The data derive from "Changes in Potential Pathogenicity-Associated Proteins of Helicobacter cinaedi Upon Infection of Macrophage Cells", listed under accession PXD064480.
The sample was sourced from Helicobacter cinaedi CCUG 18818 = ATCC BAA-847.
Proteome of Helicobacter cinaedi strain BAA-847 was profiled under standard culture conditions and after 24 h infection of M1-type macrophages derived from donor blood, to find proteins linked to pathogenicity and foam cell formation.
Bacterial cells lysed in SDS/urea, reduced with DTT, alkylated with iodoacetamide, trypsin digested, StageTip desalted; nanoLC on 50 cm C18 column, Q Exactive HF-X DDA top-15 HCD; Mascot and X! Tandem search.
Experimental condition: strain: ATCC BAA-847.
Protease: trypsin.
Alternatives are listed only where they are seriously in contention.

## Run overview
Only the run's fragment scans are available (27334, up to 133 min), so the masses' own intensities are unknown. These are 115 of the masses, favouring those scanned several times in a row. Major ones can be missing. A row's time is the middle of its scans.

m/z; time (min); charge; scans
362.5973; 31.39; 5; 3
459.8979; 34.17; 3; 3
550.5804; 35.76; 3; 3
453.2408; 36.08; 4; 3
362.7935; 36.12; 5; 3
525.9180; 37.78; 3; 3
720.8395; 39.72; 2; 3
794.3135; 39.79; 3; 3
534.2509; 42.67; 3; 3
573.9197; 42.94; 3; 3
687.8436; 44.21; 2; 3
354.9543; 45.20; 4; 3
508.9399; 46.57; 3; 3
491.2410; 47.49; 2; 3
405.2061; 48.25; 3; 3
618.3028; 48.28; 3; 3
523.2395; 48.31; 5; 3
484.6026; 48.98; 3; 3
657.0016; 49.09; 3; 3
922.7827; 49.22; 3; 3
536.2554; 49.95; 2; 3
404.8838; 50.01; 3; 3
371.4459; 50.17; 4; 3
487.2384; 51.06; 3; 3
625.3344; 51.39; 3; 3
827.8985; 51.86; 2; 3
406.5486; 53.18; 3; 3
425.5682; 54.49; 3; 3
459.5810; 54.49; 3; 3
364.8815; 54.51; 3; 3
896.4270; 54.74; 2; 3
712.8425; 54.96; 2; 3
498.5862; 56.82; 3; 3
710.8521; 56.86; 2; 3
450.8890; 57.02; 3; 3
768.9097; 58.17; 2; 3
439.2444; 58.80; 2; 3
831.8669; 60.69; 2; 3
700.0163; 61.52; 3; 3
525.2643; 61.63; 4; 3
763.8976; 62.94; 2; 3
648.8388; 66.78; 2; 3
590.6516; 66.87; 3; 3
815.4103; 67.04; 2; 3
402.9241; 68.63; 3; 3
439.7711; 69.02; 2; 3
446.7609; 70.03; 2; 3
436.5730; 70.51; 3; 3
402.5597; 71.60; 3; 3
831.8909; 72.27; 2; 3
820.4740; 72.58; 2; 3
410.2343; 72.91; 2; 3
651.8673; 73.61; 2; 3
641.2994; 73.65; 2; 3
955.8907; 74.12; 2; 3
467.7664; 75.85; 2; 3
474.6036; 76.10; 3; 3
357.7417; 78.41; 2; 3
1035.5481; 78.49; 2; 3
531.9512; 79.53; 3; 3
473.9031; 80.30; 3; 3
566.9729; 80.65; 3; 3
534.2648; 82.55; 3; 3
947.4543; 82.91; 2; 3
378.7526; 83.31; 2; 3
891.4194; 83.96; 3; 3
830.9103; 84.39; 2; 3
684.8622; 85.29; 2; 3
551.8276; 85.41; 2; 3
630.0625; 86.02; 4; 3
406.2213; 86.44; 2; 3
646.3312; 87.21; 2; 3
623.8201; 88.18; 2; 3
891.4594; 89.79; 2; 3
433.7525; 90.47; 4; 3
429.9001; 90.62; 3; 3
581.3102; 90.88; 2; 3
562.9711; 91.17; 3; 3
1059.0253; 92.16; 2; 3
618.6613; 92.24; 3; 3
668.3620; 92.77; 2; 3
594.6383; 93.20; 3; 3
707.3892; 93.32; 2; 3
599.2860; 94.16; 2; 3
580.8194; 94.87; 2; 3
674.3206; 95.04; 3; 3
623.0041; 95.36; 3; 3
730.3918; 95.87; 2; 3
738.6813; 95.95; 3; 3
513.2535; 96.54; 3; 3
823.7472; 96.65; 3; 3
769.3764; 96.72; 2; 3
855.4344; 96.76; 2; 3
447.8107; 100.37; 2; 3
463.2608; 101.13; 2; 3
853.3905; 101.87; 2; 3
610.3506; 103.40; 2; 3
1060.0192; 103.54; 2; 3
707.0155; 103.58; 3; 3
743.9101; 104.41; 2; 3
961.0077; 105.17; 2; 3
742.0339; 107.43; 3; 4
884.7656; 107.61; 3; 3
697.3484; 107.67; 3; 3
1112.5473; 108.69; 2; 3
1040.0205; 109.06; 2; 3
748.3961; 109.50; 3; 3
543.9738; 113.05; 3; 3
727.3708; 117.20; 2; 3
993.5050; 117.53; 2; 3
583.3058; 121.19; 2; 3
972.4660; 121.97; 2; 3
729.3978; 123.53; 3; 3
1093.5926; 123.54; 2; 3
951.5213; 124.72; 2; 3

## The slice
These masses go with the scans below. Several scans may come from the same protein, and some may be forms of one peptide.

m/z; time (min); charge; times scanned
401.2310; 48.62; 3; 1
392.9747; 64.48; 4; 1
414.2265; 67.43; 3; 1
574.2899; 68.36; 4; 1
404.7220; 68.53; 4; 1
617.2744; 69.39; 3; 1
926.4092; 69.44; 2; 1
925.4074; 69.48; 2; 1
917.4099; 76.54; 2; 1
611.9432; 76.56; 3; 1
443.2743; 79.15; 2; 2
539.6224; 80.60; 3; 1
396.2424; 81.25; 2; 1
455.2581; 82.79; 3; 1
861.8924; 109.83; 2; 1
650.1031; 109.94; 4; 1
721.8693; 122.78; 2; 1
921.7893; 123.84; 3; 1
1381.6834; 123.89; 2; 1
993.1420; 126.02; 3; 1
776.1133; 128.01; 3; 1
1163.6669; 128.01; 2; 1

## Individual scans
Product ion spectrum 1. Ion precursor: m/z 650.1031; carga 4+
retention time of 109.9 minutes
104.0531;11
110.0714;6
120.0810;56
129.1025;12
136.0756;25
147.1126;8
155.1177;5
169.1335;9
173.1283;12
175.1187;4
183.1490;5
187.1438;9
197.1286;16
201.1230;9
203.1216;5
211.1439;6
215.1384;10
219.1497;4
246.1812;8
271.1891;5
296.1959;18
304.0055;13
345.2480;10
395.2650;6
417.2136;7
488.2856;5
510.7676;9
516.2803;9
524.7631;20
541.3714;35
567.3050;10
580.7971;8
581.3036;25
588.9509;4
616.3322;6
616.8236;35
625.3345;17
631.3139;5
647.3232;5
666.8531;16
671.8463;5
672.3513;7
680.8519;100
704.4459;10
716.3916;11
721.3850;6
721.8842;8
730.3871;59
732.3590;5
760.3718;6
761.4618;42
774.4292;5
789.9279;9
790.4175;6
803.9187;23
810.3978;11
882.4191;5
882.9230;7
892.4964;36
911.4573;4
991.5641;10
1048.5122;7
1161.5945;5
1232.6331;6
Proposed sequence: VTTTGHSLGGHLAQVFVMGYPVVVK
Match confidence: 99%
Next best: -
Peak labels: immonium M = 104.0531, immonium H = 110.0714, immonium F = 120.0810, y1-H2O+ = 129.1025, immonium Y = 136.0756, y1+ = 147.1126, internal PV-CO = 169.1335, y3++ = 173.1283, internal PV = 197.1286, b2+ = 201.1230, y2+ = 246.1812, y5++ = 271.1891, internal PVV = 296.1959, y3+ = 345.2480, internal PVVV = 395.2650, internal GYPV = 417.2136, b11++ = 524.7631, y5+ = 541.3714, b12++ = 581.3036, b13++ = 616.8236, y24++++ = 625.3345, b14-H2O++ = 671.8463, b14-H2O++ 13C = 672.3513, b14++ = 680.8519, b15-H2O++ = 721.3850, b15-H2O++ 13C = 721.8842, b15++ = 730.3871, y7+ = 761.4618, b16++ = 803.9187, y8+ = 892.4964, b10+ = 911.4573, y9+ = 991.5641, b11+ = 1048.5122, b12+ = 1161.5945, b13+ = 1232.6331

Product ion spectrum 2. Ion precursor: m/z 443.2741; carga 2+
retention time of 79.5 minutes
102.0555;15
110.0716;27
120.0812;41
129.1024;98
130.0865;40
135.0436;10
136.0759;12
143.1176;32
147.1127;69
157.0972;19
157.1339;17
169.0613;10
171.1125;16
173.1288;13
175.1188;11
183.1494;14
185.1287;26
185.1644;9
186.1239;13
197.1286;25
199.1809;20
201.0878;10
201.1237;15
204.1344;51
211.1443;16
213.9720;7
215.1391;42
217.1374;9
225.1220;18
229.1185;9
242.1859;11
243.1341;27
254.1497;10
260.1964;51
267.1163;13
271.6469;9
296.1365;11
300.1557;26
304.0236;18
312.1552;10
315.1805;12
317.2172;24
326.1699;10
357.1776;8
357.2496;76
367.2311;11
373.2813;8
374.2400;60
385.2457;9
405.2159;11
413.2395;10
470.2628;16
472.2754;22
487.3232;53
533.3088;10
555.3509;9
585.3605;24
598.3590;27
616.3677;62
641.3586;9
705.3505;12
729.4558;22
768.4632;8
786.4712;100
Proposed sequence: VGIELGLGK
Match confidence: 99%
Next best: -
Peak labels: immonium E = 102.0555, a2+ = 129.1024, y1-NH3+ = 130.0865, internal GI-CO = 143.1176, y1+ = 147.1127, b2+ = 157.0972, internal GI = 171.1125, y2-H2O+ = 186.1239, y2+ = 204.1344, internal IE-CO = 215.1391, internal IE-H2O = 225.1220, a3+ = 242.1859, internal IE = 243.1341, internal GIE = 300.1557, y3+ = 317.2172, y4+ = 374.2400, internal GIEL = 413.2395, y5+ = 487.3232, y6-H2O+ = 598.3590, y6+ = 616.3677, y7+ = 729.4558, y8-H2O+ = 768.4632, y8+ = 786.4712

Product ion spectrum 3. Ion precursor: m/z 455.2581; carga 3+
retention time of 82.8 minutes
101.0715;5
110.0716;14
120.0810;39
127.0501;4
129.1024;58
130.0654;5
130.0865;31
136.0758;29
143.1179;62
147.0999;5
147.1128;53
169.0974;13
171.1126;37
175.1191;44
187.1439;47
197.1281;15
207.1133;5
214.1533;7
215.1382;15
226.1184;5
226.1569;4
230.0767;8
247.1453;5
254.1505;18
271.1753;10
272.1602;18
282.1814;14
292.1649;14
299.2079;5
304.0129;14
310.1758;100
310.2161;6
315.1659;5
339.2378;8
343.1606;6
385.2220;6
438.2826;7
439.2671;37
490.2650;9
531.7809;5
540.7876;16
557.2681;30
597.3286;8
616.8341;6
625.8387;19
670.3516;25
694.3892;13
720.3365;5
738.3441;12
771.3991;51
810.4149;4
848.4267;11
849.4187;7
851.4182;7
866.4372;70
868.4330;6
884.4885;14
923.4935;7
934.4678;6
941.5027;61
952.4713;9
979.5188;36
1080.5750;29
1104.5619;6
Proposed sequence: LGLTLGDRLDYK
Match confidence: 99%
Next best: -
Peak labels: y1-H2O+ = 129.1024, y1-NH3+ = 130.0865, immonium Y = 136.0758, a2+ = 143.1179, y1+ = 147.1128, b2+ = 171.1126, internal LT-CO = 187.1439, internal LT-H2O = 197.1281, internal LT = 215.1382, internal GLT-H2O = 254.1505, internal GLT = 272.1602, y2-H2O+ = 292.1649, y2+ = 310.1758, internal DRL = 385.2220, y8++ = 490.2650, y9-H2O++ = 531.7809, y9++ = 540.7876, y10++ = 597.3286, y11-H2O++ = 616.8341, y11++ = 625.8387, y5+ = 694.3892, y7-H2O+ = 848.4267, y7-NH3+ = 849.4187, y7+ = 866.4372, y8+ = 979.5188, y9+ = 1080.5750

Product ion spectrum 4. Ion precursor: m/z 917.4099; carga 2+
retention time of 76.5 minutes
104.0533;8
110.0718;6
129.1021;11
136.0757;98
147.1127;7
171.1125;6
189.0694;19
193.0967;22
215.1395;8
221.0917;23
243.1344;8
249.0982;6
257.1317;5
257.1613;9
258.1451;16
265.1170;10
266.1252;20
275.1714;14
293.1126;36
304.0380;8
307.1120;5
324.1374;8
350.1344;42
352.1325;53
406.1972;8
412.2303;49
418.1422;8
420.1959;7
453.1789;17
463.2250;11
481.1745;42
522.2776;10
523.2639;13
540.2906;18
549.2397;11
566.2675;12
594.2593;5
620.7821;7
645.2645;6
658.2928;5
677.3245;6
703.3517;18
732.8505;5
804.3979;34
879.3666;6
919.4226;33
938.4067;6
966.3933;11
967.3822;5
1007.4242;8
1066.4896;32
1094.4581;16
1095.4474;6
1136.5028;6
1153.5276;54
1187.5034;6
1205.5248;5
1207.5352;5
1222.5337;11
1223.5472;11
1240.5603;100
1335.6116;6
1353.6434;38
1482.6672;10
Proposed sequence: MGYELSSFDTYQHQK
Match confidence: 99%
Next best: -
Peak labels: immonium M = 104.0533, immonium H = 110.0718, y1-H2O+ = 129.1021, immonium Y = 136.0757, y1+ = 147.1127, b2+ = 189.0694, internal GY-CO = 193.0967, internal EL-CO = 215.1395, internal GY = 221.0917, internal EL = 243.1344, y2-H2O+ = 257.1613, y2-NH3+ = 258.1451, internal TY = 265.1170, internal QH = 266.1252, y2+ = 275.1714, internal YE = 293.1126, a3+ = 324.1374, internal GYE = 350.1344, b3+ = 352.1325, internal YEL = 406.1972, y3+ = 412.2303, a4+ = 453.1789, b4+ = 481.1745, y4-H2O+ = 522.2776, y4-NH3+ = 523.2639, y4+ = 540.2906, a5+ = 566.2675, b5+ = 594.2593, y10++ = 620.7821, y11++ = 677.3245, y5+ = 703.3517, y6+ = 804.3979, y7+ = 919.4226, y8+ = 1066.4896, y9-NH3+ = 1136.5028, y9+ = 1153.5276, y10+ = 1240.5603, y11+ = 1353.6434

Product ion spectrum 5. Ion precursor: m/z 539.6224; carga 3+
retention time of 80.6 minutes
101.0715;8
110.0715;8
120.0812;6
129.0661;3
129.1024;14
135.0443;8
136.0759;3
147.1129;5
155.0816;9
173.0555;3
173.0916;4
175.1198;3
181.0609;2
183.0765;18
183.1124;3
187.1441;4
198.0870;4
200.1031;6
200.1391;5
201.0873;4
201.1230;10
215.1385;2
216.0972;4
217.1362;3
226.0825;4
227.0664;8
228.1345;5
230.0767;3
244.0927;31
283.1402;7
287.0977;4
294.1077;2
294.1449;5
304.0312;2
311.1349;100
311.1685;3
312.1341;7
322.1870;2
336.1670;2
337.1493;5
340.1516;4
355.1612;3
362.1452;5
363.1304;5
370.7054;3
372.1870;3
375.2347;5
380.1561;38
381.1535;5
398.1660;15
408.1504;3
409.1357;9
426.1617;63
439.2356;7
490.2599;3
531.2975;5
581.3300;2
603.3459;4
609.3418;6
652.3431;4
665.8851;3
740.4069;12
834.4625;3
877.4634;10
Proposed sequence: GN(deam)NLGVAIHHLDSIR
Match confidence: 80%
Next best: GNN(deam)LGVAIHHLDSIR (confidence 5%)
Peak labels (best match): immonium H = 110.0715, b2+ = 173.0555, y1+ = 175.1198, b3+ = 287.0977, y6++ = 370.7054, y3+ = 375.2347, b9++ = 439.2356, y4+ = 490.2599, y9++ = 531.2975, y5+ = 603.3459, y11++ = 609.3418, y12++ = 665.8851, b8+ = 740.4069, b9+ = 877.4634

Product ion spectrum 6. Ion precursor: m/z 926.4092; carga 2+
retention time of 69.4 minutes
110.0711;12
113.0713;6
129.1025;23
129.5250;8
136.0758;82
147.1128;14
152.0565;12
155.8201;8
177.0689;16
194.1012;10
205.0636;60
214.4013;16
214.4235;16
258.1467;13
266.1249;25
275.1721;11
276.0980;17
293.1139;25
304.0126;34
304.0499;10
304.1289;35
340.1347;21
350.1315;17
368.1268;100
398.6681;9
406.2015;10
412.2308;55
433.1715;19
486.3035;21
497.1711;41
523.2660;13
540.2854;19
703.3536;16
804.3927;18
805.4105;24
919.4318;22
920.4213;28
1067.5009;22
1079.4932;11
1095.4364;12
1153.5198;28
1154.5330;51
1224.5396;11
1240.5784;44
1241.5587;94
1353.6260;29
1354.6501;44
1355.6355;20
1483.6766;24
Proposed sequence: M(ox)GYELSSFDTYQHQK picked at isotope +2
Match confidence: 99%
Next best: -
Peak labels: immonium H = 110.0711, y1-H2O+ = 129.1025, immonium Y = 136.0758, y1+ = 147.1128, a2+ = 177.0689, b2+ = 205.0636, y2-NH3+ = 258.1467, internal QH = 266.1249, y2+ = 275.1721, internal YE = 293.1139, b3-CH4SO+ = 304.1289, a3+ = 340.1347, b3+ = 368.1268, y3+ = 412.2308, b4-CH4SO+ = 433.1715, b4+ = 497.1711, y4-NH3+ = 523.2660, y4+ = 540.2854, y5+ = 703.3536, y6+ = 804.3927, y7+ = 919.4318, y9+ = 1153.5198, y9+ 13C = 1154.5330, y10+ = 1240.5784, y11+ = 1353.6260

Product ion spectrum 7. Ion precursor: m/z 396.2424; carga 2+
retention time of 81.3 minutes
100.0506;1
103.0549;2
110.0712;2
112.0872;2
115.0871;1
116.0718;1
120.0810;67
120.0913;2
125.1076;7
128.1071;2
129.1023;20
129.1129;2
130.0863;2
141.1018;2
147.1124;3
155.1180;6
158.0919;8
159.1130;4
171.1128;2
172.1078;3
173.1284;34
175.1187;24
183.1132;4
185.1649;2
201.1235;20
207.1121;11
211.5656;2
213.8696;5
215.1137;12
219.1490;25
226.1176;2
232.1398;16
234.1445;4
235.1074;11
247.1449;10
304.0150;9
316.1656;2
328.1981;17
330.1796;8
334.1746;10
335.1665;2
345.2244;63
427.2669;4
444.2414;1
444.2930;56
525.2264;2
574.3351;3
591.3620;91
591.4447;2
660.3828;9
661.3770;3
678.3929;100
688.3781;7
Proposed sequence: LSFVLGR
Match confidence: 99%
Next best: -
Peak labels: immonium R-NH3 = 112.0872, immonium F = 120.0810, immonium R = 129.1129, y1-NH3+ = 158.0919, internal LG = 171.1128, a2+ = 173.1284, y1+ = 175.1187, b2-H2O+ = 183.1132, b2+ = 201.1235, internal SF-CO = 207.1121, y2-NH3+ = 215.1137, internal FV-CO = 219.1490, y2+ = 232.1398, internal SF = 235.1074, internal FV = 247.1449, internal SFV-H2O = 316.1656, y3-NH3+ = 328.1981, b3-H2O+ = 330.1796, internal SFV = 334.1746, y3+ = 345.2244, y4-NH3+ = 427.2669, y4+ = 444.2930, y5-NH3+ = 574.3351, y5+ = 591.3620, y6-H2O+ = 660.3828, y6+ = 678.3929

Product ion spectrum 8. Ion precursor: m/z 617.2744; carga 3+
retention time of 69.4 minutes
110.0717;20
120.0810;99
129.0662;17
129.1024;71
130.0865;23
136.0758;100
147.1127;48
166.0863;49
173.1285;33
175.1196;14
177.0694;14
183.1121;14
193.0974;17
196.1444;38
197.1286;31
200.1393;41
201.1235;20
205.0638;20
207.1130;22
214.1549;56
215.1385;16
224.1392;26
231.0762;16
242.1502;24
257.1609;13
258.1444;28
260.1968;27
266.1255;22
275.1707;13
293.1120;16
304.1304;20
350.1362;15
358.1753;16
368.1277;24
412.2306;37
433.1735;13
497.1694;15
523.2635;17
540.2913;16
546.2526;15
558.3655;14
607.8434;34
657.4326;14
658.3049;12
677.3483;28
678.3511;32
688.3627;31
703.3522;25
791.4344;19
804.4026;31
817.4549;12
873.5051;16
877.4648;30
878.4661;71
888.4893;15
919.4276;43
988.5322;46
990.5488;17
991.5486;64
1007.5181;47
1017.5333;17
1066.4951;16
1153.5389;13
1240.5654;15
Compared with scan 4, the neutral mass is about 16.00 Da heavier. Recurring here: that scan's y3+, y4+, y5+, y6+, y7+, y8+, y9+ and y10+. Moved by the same mass: scan 4's b2+ to 205.0638, b3+ to 368.1277, b4+ to 497.1694.
Proposed sequence: M(ox)GYELSSFDTYQHQK
Match confidence: 99%
Next best: -
Peak labels: immonium H = 110.0717, immonium F = 120.0810, y1-H2O+ = 129.1024, y1-NH3+ = 130.0865, immonium Y = 136.0758, y1+ = 147.1127, a2+ = 177.0694, b2+ = 205.0638, y2-H2O+ = 257.1609, y2-NH3+ = 258.1444, y2+ = 275.1707, b3-CH4SO+ = 304.1304, internal GYE = 350.1362, b3+ = 368.1277, y3+ = 412.2306, b4-CH4SO+ = 433.1735, b4+ = 497.1694, y4-NH3+ = 523.2635, y4+ = 540.2913, b5-CH4SO+ = 546.2526, y5+ = 703.3522, y6+ = 804.4026, y7+ = 919.4276, y8+ = 1066.4951, y9+ = 1153.5389, y10+ = 1240.5654
Another precursor seems to contribute: VM(ox)DSEVGQILK, 2+, precursor 617.82. Ions: y2+ = 260.1968, y5+ = 558.3655, y6+ = 657.4326, y8+ = 873.5051, y9+ = 988.5322

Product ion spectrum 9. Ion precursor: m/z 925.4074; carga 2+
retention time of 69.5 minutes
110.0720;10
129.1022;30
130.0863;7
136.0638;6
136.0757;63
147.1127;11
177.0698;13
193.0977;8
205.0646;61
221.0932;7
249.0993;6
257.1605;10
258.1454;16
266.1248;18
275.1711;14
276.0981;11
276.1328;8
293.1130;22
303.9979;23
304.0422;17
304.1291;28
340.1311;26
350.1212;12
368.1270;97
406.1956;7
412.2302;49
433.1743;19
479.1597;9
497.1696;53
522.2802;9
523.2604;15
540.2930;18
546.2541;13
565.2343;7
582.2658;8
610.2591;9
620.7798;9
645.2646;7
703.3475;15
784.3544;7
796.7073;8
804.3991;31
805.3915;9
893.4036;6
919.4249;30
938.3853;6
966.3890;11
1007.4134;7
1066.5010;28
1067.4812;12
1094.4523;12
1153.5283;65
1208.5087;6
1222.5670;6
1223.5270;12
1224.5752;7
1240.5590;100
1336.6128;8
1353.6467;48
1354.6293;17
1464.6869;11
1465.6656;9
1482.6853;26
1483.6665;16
Same neutral mass as scan 8, at another charge and at about the same time. Recurring here: that scan's y3+, y4+, y5+, y6+, y7+, y8+, y9+ and y10+.
Proposed sequence: M(ox)GYELSSFDTYQHQK
Match confidence: 99%
Next best: -
Peak labels: immonium H = 110.0720, y1-H2O+ = 129.1022, y1-NH3+ = 130.0863, immonium Y = 136.0757, y1+ = 147.1127, a2+ = 177.0698, internal GY-CO = 193.0977, b2+ = 205.0646, internal GY = 221.0932, y2-H2O+ = 257.1605, y2-NH3+ = 258.1454, internal QH = 266.1248, y2+ = 275.1711, internal YE = 293.1130, b3-CH4SO+ = 304.1291, a3+ = 340.1311, b3+ = 368.1270, internal YEL = 406.1956, y3+ = 412.2302, b4-CH4SO+ = 433.1743, b4-H2O+ = 479.1597, b4+ = 497.1696, y4-H2O+ = 522.2802, y4-NH3+ = 523.2604, y4+ = 540.2930, b5-CH4SO+ = 546.2541, b5+ = 610.2591, y10++ = 620.7798, y5+ = 703.3475, y6+ = 804.3991, prec-CH4SO++ = 893.4036, y7+ = 919.4249, y8+ = 1066.5010, y9+ = 1153.5283, y10-NH3+ = 1223.5270, y10+ = 1240.5590, y11-NH3+ = 1336.6128, y11+ = 1353.6467, y12-H2O+ = 1464.6869, y12-NH3+ = 1465.6656, y12+ = 1482.6853

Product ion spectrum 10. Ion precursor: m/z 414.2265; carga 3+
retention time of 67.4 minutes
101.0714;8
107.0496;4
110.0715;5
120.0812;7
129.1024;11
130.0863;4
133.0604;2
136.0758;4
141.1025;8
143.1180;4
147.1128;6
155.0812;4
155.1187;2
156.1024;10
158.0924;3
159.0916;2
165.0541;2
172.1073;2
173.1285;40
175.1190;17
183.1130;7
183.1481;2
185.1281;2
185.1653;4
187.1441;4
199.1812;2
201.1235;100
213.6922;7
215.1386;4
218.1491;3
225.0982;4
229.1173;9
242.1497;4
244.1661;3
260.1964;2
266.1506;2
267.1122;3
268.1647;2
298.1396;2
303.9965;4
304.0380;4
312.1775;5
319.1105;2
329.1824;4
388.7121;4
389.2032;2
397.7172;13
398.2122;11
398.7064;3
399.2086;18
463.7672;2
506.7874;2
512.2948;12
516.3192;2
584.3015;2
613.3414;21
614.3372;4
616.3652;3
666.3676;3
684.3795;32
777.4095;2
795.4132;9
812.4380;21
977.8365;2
Proposed sequence: DISLQATLSHR
Match confidence: 99%
Next best: -
Peak labels: immonium Q = 101.0714, immonium H = 110.0715, y1-NH3+ = 158.0924, y1+ = 175.1190, internal TL-CO = 187.1441, a2+ = 201.1235, internal TL = 215.1386, internal SH = 225.0982, b2+ = 229.1173, internal LQ = 242.1497, b3-H2O+ = 298.1396, y2+ = 312.1775, internal SLQ = 329.1824, y7-H2O++ = 397.7172, y7-NH3++ = 398.2122, y3+ = 399.2086, y4+ = 512.2948, y5+ = 613.3414, y6-H2O+ = 666.3676, y6+ = 684.3795, y7-NH3+ = 795.4132, y7+ = 812.4380

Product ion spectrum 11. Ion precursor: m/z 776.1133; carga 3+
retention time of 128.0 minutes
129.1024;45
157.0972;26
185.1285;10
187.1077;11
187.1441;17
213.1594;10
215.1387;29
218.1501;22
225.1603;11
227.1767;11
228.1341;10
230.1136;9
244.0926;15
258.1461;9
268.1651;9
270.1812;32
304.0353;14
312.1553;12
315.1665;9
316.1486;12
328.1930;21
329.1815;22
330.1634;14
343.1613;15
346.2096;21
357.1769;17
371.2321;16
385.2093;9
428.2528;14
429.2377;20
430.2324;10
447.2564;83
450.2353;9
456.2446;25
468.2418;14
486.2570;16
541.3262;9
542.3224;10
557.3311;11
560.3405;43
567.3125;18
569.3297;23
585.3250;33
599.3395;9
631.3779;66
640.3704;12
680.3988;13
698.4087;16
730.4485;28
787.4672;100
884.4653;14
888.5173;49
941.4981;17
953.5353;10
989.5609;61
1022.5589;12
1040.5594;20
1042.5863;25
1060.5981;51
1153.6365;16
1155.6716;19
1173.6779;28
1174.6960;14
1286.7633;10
Proposed sequence: GVLTDVLGADVLLATTGVAITQAK
Match confidence: 99%
Next best: -
Peak labels: a2+ = 129.1024, b2+ = 157.0972, internal LA = 185.1285, internal LT-CO = 187.1441, internal VL = 213.1594, internal LT = 215.1387, y2+ = 218.1501, internal LL = 227.1767, internal GVA = 228.1341, internal TQ = 230.1136, internal GAD = 244.0926, internal TGV = 258.1461, b3+ = 270.1812, internal LTD-H2O = 312.1553, internal TDV = 316.1486, y3-NH3+ = 329.1815, internal LTD = 330.1634, internal GADV = 343.1613, y3+ = 346.2096, internal LGAD = 357.1769, b4+ = 371.2321, internal DVLG = 385.2093, internal VLTD = 429.2377, y4-NH3+ = 430.2324, y4+ = 447.2564, b5-H2O+ = 468.2418, b5+ = 486.2570, y5-H2O+ = 542.3224, a6+ = 557.3311, y5+ = 560.3405, b6-H2O+ = 567.3125, b6+ = 585.3250, y6+ = 631.3779, b7-H2O+ = 680.3988, b7+ = 698.4087, y7+ = 730.4485, y8+ = 787.4672, y9+ = 888.5173, b10+ = 941.4981, y10+ = 989.5609, b11-H2O+ = 1022.5589, b11+ = 1040.5594, y11-H2O+ = 1042.5863, y11+ = 1060.5981, b12+ = 1153.6365, y12-H2O+ = 1155.6716, y12+ = 1173.6779, y13+ = 1286.7633

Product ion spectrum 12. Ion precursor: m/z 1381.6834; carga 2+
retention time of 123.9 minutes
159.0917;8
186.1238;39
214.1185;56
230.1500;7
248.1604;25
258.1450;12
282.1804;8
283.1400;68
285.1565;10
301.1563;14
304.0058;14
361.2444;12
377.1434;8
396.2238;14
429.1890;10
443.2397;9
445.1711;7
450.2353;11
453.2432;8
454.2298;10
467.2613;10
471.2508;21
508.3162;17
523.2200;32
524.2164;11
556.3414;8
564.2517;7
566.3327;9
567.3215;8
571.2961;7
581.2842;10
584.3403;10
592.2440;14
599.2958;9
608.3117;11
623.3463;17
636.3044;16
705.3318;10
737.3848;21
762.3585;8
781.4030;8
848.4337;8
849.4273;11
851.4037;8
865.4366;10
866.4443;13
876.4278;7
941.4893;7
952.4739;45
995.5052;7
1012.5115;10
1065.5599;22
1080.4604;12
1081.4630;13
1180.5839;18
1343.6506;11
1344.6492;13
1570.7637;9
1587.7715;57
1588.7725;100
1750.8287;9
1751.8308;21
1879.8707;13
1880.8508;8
Proposed sequence: NVSIGLGGWGAYPFYDISQNDFITK
Match confidence: 99%
Next best: -
Peak labels: immonium W = 159.0917, a2+ = 186.1238, b2+ = 214.1185, y2-H2O+ = 230.1500, y2+ = 248.1604, internal SIG = 258.1450, b3-H2O+ = 283.1400, internal GLGG = 285.1565, y3+ = 361.2444, internal NDF = 377.1434, b4-H2O+ = 396.2238, internal SQND = 445.1711, b5-H2O+ = 453.2432, b5-NH3+ = 454.2298, b5+ = 471.2508, y4+ = 508.3162, internal PFYD = 523.2200, a6+ = 556.3414, b6-H2O+ = 566.3327, b6-NH3+ = 567.3215, b6+ = 584.3403, y5+ = 623.3463, internal PFYDI = 636.3044, y6+ = 737.3848, y7+ = 865.4366, b9-H2O+ = 866.4443, b10+ = 941.4893, y8+ = 952.4739, b11-NH3+ = 995.5052, b11+ = 1012.5115, y9+ = 1065.5599, y10+ = 1180.5839, y11+ = 1343.6506, y11+ 13C = 1344.6492, y13-NH3+ = 1570.7637, y13+ = 1587.7715, y13+ 13C = 1588.7725, y14+ = 1750.8287

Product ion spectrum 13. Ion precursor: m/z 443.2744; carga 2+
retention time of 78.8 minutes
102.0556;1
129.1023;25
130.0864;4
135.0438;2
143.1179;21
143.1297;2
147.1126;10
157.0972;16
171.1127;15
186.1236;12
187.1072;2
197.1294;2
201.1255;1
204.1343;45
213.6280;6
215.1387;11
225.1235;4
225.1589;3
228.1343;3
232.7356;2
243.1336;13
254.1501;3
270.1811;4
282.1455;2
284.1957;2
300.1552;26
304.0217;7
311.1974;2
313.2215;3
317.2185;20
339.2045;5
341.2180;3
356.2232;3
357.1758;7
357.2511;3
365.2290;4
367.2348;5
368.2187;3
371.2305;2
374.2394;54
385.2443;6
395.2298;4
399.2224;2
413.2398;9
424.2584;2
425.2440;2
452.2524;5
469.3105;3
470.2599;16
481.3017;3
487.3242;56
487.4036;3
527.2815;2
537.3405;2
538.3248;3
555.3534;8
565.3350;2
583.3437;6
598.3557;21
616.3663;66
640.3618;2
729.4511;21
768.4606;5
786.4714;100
Same precursor as scan 2. The peaks in common include scan 2's y1+, y2+, y3+, y4+, y5+, y6+, y7+ and y8+.
Proposed sequence: VGIELGLGK
Match confidence: 99%
Next best: -
Peak labels: immonium E = 102.0556, a2+ = 129.1023, y1-NH3+ = 130.0864, internal GI-CO = 143.1179, y1+ = 147.1126, b2+ = 157.0972, internal GI = 171.1127, y2-H2O+ = 186.1236, y2-NH3+ = 187.1072, y2+ = 204.1343, internal IE-CO = 215.1387, internal IE-H2O = 225.1235, internal GLG = 228.1343, internal IE = 243.1336, b3+ = 270.1811, internal GIE-H2O = 282.1455, internal LGL = 284.1957, internal GIE = 300.1552, y3+ = 317.2185, internal LGLG = 341.2180, y7-H2O++ = 356.2232, y7++ = 365.2290, a4+ = 371.2305, y4+ = 374.2394, b4+ = 399.2224, internal GIEL = 413.2398, y5+ = 487.3242, y6-H2O+ = 598.3557, y6+ = 616.3663, y7+ = 729.4511, y8-H2O+ = 768.4606, y8+ = 786.4714

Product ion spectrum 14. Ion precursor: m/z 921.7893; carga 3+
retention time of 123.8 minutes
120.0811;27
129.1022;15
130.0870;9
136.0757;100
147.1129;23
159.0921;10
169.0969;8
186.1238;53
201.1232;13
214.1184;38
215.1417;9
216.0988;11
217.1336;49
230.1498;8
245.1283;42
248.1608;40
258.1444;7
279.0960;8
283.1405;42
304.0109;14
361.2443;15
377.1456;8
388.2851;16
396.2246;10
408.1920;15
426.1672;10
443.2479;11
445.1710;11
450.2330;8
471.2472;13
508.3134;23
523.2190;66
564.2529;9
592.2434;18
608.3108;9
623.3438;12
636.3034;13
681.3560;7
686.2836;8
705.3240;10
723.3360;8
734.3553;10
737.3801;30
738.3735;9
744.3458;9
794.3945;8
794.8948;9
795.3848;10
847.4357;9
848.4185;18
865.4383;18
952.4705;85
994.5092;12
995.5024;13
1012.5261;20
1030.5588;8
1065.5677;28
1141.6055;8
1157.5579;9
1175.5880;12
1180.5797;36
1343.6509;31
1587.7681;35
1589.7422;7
Proposed sequence: NVSIGLGGWGAYPFYDISQNDFITK picked at isotope +1
Match confidence: 99%
Next best: -
Peak labels: immonium F = 120.0811, y1-H2O+ = 129.1022, y1-NH3+ = 130.0870, immonium Y = 136.0757, y1+ = 147.1129, immonium W = 159.0921, a2+ = 186.1238, internal SI = 201.1232, b2+ = 214.1184, internal SQ = 216.0988, internal PF-CO = 217.1336, y2-H2O+ = 230.1498, internal PF = 245.1283, y2+ = 248.1608, internal SIG = 258.1444, internal YD = 279.0960, b3-H2O+ = 283.1405, y3+ = 361.2443, internal NDF = 377.1456, b4-H2O+ = 396.2246, internal YPF = 408.1920, internal FYD = 426.1672, internal SQND = 445.1710, b5+ = 471.2472, y4+ = 508.3134, internal PFYD = 523.2190, y5+ = 623.3438, internal PFYDI = 636.3034, b8-NH3+ = 681.3560, internal PFYDIS = 723.3360, y6+ = 737.3801, y13++ = 794.3945, y13++ 13C = 794.8948, y7-H2O+ = 847.4357, y7-NH3+ = 848.4185, y7+ = 865.4383, y8+ = 952.4705, b11-H2O+ = 994.5092, b11-NH3+ = 995.5024, b11+ = 1012.5261, y9+ = 1065.5677, b12-H2O+ = 1157.5579, b12+ = 1175.5880, y10+ = 1180.5797, y11+ = 1343.6509, y13+ = 1587.7681

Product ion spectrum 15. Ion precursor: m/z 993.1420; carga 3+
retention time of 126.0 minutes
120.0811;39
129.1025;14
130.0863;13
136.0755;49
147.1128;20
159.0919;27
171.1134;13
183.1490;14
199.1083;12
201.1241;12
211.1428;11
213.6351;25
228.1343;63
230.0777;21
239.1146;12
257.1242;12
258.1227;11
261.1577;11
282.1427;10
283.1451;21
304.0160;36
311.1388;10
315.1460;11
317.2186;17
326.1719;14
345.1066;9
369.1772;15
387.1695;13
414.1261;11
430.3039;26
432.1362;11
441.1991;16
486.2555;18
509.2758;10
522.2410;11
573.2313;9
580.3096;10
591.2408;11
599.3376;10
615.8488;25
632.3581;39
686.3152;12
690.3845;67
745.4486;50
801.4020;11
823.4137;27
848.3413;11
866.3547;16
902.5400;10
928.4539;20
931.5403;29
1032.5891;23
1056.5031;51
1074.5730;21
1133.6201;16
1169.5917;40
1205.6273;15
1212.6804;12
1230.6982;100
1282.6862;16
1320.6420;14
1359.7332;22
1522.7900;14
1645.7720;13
Proposed sequence: NDDSLSYAWQQFYEPTTSVISDLGIK
Match confidence: 99%
Next best: -
Peak labels: immonium F = 120.0811, y1-H2O+ = 129.1025, y1-NH3+ = 130.0863, immonium Y = 136.0755, y1+ = 147.1128, immonium W = 159.0919, internal LG = 171.1134, internal PT = 199.1083, internal SL = 201.1241, b2+ = 230.0777, internal QQ = 257.1242, internal AW = 258.1227, internal FY-CO = 283.1451, internal FY = 311.1388, internal WQ = 315.1460, y3+ = 317.2186, b3+ = 345.1066, b4-H2O+ = 414.1261, y4+ = 430.3039, b4+ = 432.1362, internal PTTSV = 486.2555, internal PTTSVI = 599.3376, y12++ = 615.8488, y6+ = 632.3581, y7+ = 745.4486, b8-H2O+ = 848.3413, b8+ = 866.3547, y9+ = 931.5403, y10+ = 1032.5891, y11+ = 1133.6201, y12-H2O+ = 1212.6804, y12+ = 1230.6982, y13+ = 1359.7332, y14+ = 1522.7900

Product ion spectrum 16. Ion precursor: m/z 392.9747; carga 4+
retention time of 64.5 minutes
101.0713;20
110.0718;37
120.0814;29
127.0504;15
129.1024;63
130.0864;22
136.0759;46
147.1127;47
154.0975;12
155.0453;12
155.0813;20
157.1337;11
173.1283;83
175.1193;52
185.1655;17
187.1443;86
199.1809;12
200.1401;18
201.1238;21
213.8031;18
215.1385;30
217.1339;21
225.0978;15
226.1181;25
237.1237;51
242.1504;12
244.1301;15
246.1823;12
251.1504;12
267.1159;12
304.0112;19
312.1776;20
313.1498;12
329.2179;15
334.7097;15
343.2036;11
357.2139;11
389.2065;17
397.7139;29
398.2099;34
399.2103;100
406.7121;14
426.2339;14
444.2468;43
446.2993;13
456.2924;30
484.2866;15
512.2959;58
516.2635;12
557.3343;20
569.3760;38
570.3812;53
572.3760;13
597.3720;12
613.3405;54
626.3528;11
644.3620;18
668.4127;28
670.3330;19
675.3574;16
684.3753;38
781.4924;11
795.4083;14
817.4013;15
Compared with scan 10, the neutral mass is about 328.21 Da heavier. Shared peaks include scan 10's y1+, y2+, y3+, y4+, y5+ and y6+. Shifted by that mass: that scan's b2+ to 557.3343 (b5+ here).
Proposed sequence: SIKDISLQATLSHR
Match confidence: 99%
Next best: -
Peak labels: immonium Q = 101.0713, immonium H = 110.0718, a2+ = 173.1283, y1+ = 175.1193, b2+ = 201.1238, y2+ = 312.1776, b3+ = 329.2179, internal IKD = 357.2139, y7-H2O++ = 397.7139, y7-NH3++ = 398.2099, y3+ = 399.2103, b4-H2O+ = 426.2339, b4+ = 444.2468, y4+ = 512.2959, b5+ = 557.3343, y5+ = 613.3405, b6-H2O+ = 626.3528, b6+ = 644.3620, y6+ = 684.3753, y7-NH3+ = 795.4083
Another precursor seems to contribute: GNNLLALHSLK, 3+, precursor 393.90. Ions: y1+ = 147.1127, y4+ = 484.2866, y5+ = 597.3720, y6+ = 668.4127, y7+ = 781.4924

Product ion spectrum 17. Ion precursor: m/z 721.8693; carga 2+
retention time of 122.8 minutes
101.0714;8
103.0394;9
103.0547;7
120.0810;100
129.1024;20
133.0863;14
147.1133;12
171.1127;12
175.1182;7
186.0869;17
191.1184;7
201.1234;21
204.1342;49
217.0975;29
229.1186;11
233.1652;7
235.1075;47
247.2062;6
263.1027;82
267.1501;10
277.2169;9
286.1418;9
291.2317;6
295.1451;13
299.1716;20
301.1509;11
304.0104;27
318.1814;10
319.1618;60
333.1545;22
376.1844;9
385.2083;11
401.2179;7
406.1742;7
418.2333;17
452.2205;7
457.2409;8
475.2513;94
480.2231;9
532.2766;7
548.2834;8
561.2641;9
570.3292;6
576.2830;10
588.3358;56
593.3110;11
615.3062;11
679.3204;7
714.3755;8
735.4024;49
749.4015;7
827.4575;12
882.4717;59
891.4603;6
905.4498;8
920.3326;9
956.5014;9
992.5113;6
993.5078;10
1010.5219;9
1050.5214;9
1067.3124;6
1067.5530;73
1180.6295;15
Proposed sequence: FDIGQFFLGVDGK
Match confidence: 99%
Next best: -
Peak labels: immonium Q = 101.0714, immonium F = 120.0810, y1-H2O+ = 129.1024, y1+ = 147.1133, internal IG = 171.1127, internal GQ = 186.0869, internal DI-CO = 201.1234, y2+ = 204.1342, internal DI = 229.1186, a2+ = 235.1075, b2+ = 263.1027, internal FF-CO = 267.1501, internal DIG = 286.1418, internal FF = 295.1451, internal IGQ = 299.1716, y3-H2O+ = 301.1509, internal FLG = 318.1814, y3+ = 319.1618, internal GQF = 333.1545, b3+ = 376.1844, internal LGVD = 385.2083, y4+ = 418.2333, y5-H2O+ = 457.2409, y5+ = 475.2513, internal GQFF = 480.2231, b5+ = 561.2641, y6-H2O+ = 570.3292, y6+ = 588.3358, y7+ = 735.4024, y8+ = 882.4717, y9-H2O+ = 992.5113, y9-NH3+ = 993.5078, y9+ = 1010.5219, y10-NH3+ = 1050.5214, y10+ = 1067.5530, y11+ = 1180.6295

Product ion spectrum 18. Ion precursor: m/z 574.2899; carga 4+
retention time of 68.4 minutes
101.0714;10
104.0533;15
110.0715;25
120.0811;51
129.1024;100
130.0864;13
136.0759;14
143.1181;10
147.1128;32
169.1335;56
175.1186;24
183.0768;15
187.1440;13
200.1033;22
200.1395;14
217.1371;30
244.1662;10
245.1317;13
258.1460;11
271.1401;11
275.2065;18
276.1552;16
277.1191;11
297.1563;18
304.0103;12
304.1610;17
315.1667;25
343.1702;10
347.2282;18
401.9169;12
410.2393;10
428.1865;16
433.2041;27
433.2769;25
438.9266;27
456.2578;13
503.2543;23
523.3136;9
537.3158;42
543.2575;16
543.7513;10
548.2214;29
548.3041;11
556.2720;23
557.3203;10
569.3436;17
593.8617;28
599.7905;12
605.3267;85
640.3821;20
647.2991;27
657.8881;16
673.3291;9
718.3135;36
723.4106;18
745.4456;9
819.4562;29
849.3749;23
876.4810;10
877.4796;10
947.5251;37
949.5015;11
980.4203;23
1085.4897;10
Proposed sequence: LMETHKDTEIFETLGDSAKK picked at isotope +1
Match confidence: 99%
Next best: -
Peak labels: immonium M = 104.0533, immonium H = 110.0715, immonium F = 120.0811, y1-H2O+ = 129.1024, y1-NH3+ = 130.0864, y1+ = 147.1128, a2+ = 217.1371, b2+ = 245.1317, y2+ = 275.2065, y8++ = 410.2393, y4+ = 433.2769, b9++ = 543.2575, y5+ = 548.3041, b10++ = 599.7905, y6+ = 605.3267, b11++ = 673.3291, y8+ = 819.4562, b9+ = 1085.4897

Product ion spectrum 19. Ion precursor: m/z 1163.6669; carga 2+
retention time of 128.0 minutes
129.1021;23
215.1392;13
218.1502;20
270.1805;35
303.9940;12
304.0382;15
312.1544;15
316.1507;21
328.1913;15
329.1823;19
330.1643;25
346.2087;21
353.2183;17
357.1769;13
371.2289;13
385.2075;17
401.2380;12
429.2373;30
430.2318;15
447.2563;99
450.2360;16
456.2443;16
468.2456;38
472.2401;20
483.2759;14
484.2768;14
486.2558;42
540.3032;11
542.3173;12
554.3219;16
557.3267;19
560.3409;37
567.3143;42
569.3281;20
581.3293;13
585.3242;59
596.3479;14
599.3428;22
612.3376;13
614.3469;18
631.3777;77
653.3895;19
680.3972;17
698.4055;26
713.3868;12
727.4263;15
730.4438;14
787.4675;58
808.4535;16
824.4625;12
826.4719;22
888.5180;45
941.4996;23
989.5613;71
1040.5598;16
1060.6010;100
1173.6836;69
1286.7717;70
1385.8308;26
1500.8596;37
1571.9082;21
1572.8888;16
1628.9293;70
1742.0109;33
The same neutral mass as scan 11, in a different charge state and at about the same time. The peaks in common include that scan's y6+, y7+, y8+, y9+, y10+, y11+, y12+ and y13+.
Proposed sequence: GVLTDVLGADVLLATTGVAITQAK
Match confidence: 99%
Next best: -
Peak labels: a2+ = 129.1021, internal LT = 215.1392, y2+ = 218.1502, b3+ = 270.1805, internal LTD-H2O = 312.1544, internal TDV = 316.1507, y3-NH3+ = 329.1823, internal LTD = 330.1643, y3+ = 346.2087, b4-H2O+ = 353.2183, internal LGAD = 357.1769, b4+ = 371.2289, internal DVLG = 385.2075, internal VLTD = 429.2373, y4-NH3+ = 430.2318, y4+ = 447.2563, b5-H2O+ = 468.2456, b5+ = 486.2558, a6+ = 557.3267, y5+ = 560.3409, b6-H2O+ = 567.3143, b6+ = 585.3242, y6-NH3+ = 614.3469, y6+ = 631.3777, b7-H2O+ = 680.3972, b7+ = 698.4055, y7+ = 730.4438, y8+ = 787.4675, b9-H2O+ = 808.4535, b9+ = 826.4719, y9+ = 888.5180, b10+ = 941.4996, y10+ = 989.5613, b11+ = 1040.5598, y11+ = 1060.6010, y12+ = 1173.6836, y13+ = 1286.7717, y14+ = 1385.8308, y15+ = 1500.8596, y16+ = 1571.9082, y17+ = 1628.9293, y18+ = 1742.0109

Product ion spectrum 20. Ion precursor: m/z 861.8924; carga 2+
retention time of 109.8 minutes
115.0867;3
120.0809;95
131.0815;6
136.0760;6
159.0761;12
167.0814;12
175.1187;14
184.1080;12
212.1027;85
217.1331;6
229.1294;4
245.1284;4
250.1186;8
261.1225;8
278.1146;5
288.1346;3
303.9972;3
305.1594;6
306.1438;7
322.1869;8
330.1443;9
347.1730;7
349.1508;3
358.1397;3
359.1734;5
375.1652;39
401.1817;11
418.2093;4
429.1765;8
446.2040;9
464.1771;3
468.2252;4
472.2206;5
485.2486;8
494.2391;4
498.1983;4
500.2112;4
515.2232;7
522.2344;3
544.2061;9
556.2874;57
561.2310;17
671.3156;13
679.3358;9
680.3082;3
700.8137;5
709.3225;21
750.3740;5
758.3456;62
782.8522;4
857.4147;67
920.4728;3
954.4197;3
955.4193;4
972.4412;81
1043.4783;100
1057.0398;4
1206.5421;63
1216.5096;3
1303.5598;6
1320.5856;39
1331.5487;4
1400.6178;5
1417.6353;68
Proposed sequence: SAFPNYADVSDAYFR
Match confidence: 99%
Next best: -
Peak labels: immonium F = 120.0809, a2+ = 131.0815, immonium Y = 136.0760, b2+ = 159.0761, y1+ = 175.1187, internal PN-CO = 184.1080, internal PN = 212.1027, internal FP-CO = 217.1331, internal FP = 245.1284, internal NY-CO = 250.1186, internal NY = 278.1146, b3-H2O+ = 288.1346, y2-NH3+ = 305.1594, b3+ = 306.1438, y2+ = 322.1869, internal NYA = 349.1508, internal FPN = 359.1734, internal PNY = 375.1652, internal PNYA = 446.2040, internal NYAD = 464.1771, y3-NH3+ = 468.2252, y3+ = 485.2486, b5-NH3+ = 500.2112, internal FPNY = 522.2344, y4+ = 556.2874, internal PNYAD = 561.2310, y5+ = 671.3156, b6+ = 680.3082, y12-NH3++ = 700.8137, y12++ = 709.3225, y6+ = 758.3456, y13++ = 782.8522, y7+ = 857.4147, y8-NH3+ = 955.4193, y8+ = 972.4412, y9+ = 1043.4783, y10+ = 1206.5421, y11-NH3+ = 1303.5598, y11+ = 1320.5856, y12-NH3+ = 1400.6178, y12+ = 1417.6353

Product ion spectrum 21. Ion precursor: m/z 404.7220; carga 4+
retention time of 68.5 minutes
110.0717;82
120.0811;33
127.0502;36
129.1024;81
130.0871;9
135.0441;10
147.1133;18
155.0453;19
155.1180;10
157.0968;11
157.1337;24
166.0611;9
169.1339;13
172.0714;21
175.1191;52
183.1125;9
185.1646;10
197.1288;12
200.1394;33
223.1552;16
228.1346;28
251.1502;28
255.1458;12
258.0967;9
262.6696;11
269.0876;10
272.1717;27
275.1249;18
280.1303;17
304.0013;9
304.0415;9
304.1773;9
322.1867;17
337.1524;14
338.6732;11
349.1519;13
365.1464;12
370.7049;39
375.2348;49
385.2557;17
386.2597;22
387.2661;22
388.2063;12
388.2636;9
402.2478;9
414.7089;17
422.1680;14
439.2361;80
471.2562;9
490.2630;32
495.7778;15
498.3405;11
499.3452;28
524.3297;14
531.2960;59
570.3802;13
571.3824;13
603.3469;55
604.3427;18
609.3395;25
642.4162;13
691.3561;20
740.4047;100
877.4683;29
Proposed sequence: GNNLGVAIHHLDSIR
Match confidence: 99%
Next best: -
Peak labels: immonium H = 110.0717, internal GV-CO = 129.1024, b2-NH3+ = 155.0453, internal GV = 157.0968, b2+ = 172.0714, y1+ = 175.1191, internal NL-CO = 200.1394, internal IH-CO = 223.1552, internal NL = 228.1346, internal IH = 251.1502, b3-NH3+ = 269.0876, internal HH = 275.1249, internal AIH = 322.1867, y6++ = 370.7049, y3+ = 375.2348, internal IHH = 388.2063, y7++ = 439.2361, y4+ = 490.2630, y8++ = 495.7778, y9++ = 531.2960, y5+ = 603.3469, y11++ = 609.3395, y6+ = 740.4047, y7+ = 877.4683

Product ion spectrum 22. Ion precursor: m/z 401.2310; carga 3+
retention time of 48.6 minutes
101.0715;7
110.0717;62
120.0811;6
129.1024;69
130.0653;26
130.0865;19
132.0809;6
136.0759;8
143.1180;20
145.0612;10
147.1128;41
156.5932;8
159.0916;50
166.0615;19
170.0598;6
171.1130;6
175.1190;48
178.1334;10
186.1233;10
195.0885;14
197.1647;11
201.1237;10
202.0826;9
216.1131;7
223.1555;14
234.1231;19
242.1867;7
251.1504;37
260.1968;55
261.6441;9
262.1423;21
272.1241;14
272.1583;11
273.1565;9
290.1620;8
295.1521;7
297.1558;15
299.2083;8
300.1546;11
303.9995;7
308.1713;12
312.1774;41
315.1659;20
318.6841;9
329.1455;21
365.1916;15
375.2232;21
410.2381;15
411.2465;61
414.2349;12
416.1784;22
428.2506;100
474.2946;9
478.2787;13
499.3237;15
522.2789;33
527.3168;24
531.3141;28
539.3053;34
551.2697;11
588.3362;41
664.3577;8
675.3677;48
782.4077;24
Proposed sequence: KGELVSGGVDIK
Match confidence: 99%
Next best: -
Peak labels: y1-H2O+ = 129.1024, y1-NH3+ = 130.0865, y1+ = 147.1128, b2+ = 186.1233, internal SGG = 202.0826, y2-H2O+ = 242.1867, y2+ = 260.1968, internal GVD = 272.1241, b3-H2O+ = 297.1558, internal GEL = 300.1546, b3+ = 315.1659, internal GGVD = 329.1455, y3+ = 375.2232, b4-H2O+ = 410.2381, b9++ = 414.2349, b4+ = 428.2506, y4+ = 474.2946, a5+ = 499.3237, b5+ = 527.3168, y5+ = 531.3141, y6+ = 588.3362, y7+ = 675.3677
Another precursor seems to contribute: LHGLGWQVHR, 3+, precursor 401.56. Ions: y1+ = 175.1190, b2+ = 251.1504, b3+ = 308.1713, y2+ = 312.1774, y3+ = 411.2465, b5+ = 478.2787, y4+ = 539.3053, b6+ = 664.3577, y6+ = 782.4077

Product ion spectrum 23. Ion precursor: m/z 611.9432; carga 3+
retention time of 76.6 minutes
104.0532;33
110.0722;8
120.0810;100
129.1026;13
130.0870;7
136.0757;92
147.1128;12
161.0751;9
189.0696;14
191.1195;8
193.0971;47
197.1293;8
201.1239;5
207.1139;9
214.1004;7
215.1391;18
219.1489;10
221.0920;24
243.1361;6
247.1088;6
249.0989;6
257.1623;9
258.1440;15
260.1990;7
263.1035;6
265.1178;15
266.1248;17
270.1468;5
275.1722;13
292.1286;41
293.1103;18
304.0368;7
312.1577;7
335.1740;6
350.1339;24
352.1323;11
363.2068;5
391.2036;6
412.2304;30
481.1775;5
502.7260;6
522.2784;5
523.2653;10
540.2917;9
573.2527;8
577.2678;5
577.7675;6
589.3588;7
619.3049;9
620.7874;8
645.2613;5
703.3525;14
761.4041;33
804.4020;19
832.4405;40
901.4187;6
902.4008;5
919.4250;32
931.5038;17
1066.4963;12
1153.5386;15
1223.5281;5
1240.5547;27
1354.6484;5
The same neutral mass as scan 4, at another charge and at about the same time. Shared peaks include scan 4's y4+, y5+, y6+, y7+, y8+, y9+, y10+ and y10++.
Proposed sequence: MGYELSSFDTYQHQK
Match confidence: 99%
Next best: -
Peak labels: immonium M = 104.0532, immonium H = 110.0722, immonium F = 120.0810, y1-H2O+ = 129.1026, y1-NH3+ = 130.0870, immonium Y = 136.0757, y1+ = 147.1128, a2+ = 161.0751, b2+ = 189.0696, internal GY-CO = 193.0971, internal LS = 201.1239, internal EL-CO = 215.1391, internal GY = 221.0920, internal EL = 243.1361, internal TY-H2O = 247.1088, y2-H2O+ = 257.1623, y2-NH3+ = 258.1440, internal FD = 263.1035, internal TY = 265.1178, internal QH = 266.1248, y2+ = 275.1722, internal YQ = 292.1286, internal GYE = 350.1339, b3+ = 352.1323, y3+ = 412.2304, b4+ = 481.1775, y4-H2O+ = 522.2784, y4-NH3+ = 523.2653, y4+ = 540.2917, y9++ = 577.2678, y9++ 13C = 577.7675, y10++ = 620.7874, y5+ = 703.3525, y6+ = 804.4020, y7-H2O+ = 901.4187, y7-NH3+ = 902.4008, y7+ = 919.4250, y8+ = 1066.4963, y9+ = 1153.5386, y10-NH3+ = 1223.5281, y10+ = 1240.5547

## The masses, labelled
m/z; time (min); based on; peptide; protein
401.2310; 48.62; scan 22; KGELVSGGVDIK; Outer membrane protein (A0AAI8MM87)
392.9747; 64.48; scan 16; SIKDISLQATLSHR; Fungal lipase-like domain-containing protein (A0AAI8MNJ7)
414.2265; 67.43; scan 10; DISLQATLSHR; Fungal lipase-like domain-containing protein (A0AAI8MNJ7)
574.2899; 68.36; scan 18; LMETHKDTEIFETLGDSAKK picked at isotope +1; Fungal lipase-like domain-containing protein (A0AAI8MNJ7)
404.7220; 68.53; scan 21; GNNLGVAIHHLDSIR; Fungal lipase-like domain-containing protein (A0AAI8MNJ7)
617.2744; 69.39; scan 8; M(ox)GYELSSFDTYQHQK; Outer membrane protein (A0AAI8MM87)
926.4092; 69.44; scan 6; M(ox)GYELSSFDTYQHQK picked at isotope +2; Outer membrane protein (A0AAI8MM87)
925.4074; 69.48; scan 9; M(ox)GYELSSFDTYQHQK; Outer membrane protein (A0AAI8MM87)
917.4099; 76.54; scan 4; MGYELSSFDTYQHQK; Outer membrane protein (A0AAI8MM87)
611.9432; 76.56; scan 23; MGYELSSFDTYQHQK; Outer membrane protein (A0AAI8MM87)
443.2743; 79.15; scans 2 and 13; VGIELGLGK; Outer membrane protein (A0AAI8MM87)
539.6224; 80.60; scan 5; GN(deam)NLGVAIHHLDSIR (site uncertain); Fungal lipase-like domain-containing protein (A0AAI8MNJ7)
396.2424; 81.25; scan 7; LSFVLGR; Outer membrane protein (A0AAI8MM87)
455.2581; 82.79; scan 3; LGLTLGDRLDYK; Fungal lipase-like domain-containing protein (A0AAI8MNJ7)
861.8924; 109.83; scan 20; SAFPNYADVSDAYFR; Outer membrane protein (A0AAI8MM87)
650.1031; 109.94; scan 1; VTTTGHSLGGHLAQVFVMGYPVVVK; Fungal lipase-like domain-containing protein (A0AAI8MNJ7)
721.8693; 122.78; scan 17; FDIGQFFLGVDGK; Outer membrane protein (A0AAI8MM87)
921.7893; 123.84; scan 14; NVSIGLGGWGAYPFYDISQNDFITK picked at isotope +1; Outer membrane protein (A0AAI8MM87)
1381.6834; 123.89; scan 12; NVSIGLGGWGAYPFYDISQNDFITK; Outer membrane protein (A0AAI8MM87)
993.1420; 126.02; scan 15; NDDSLSYAWQQFYEPTTSVISDLGIK; Fungal lipase-like domain-containing protein (A0AAI8MNJ7)
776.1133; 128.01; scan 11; GVLTDVLGADVLLATTGVAITQAK; Fungal lipase-like domain-containing protein (A0AAI8MNJ7)
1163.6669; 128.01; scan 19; GVLTDVLGADVLLATTGVAITQAK; Fungal lipase-like domain-containing protein (A0AAI8MNJ7)

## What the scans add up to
- Scans 1, 3, 5, 10, 11, 15, 16, 18, 19 and 21: 8 peptides of Fungal lipase-like domain-containing protein (HCBAA847_1570, A0AAI8MNJ7). These scans cover residues 98-111, 171-194, 251-275, 347-366, 370-384 and 389-426 of its 805 residues.
- Scans 2, 4, 6, 7, 8, 9, 12, 13, 14, 17, 20, 22 and 23: 7 peptides of Outer membrane protein (HCBAA847_0961, A0AAI8MM87). These scans cover residues 61-109, 115-134, 178-192 and 195-206 of its 425 residues.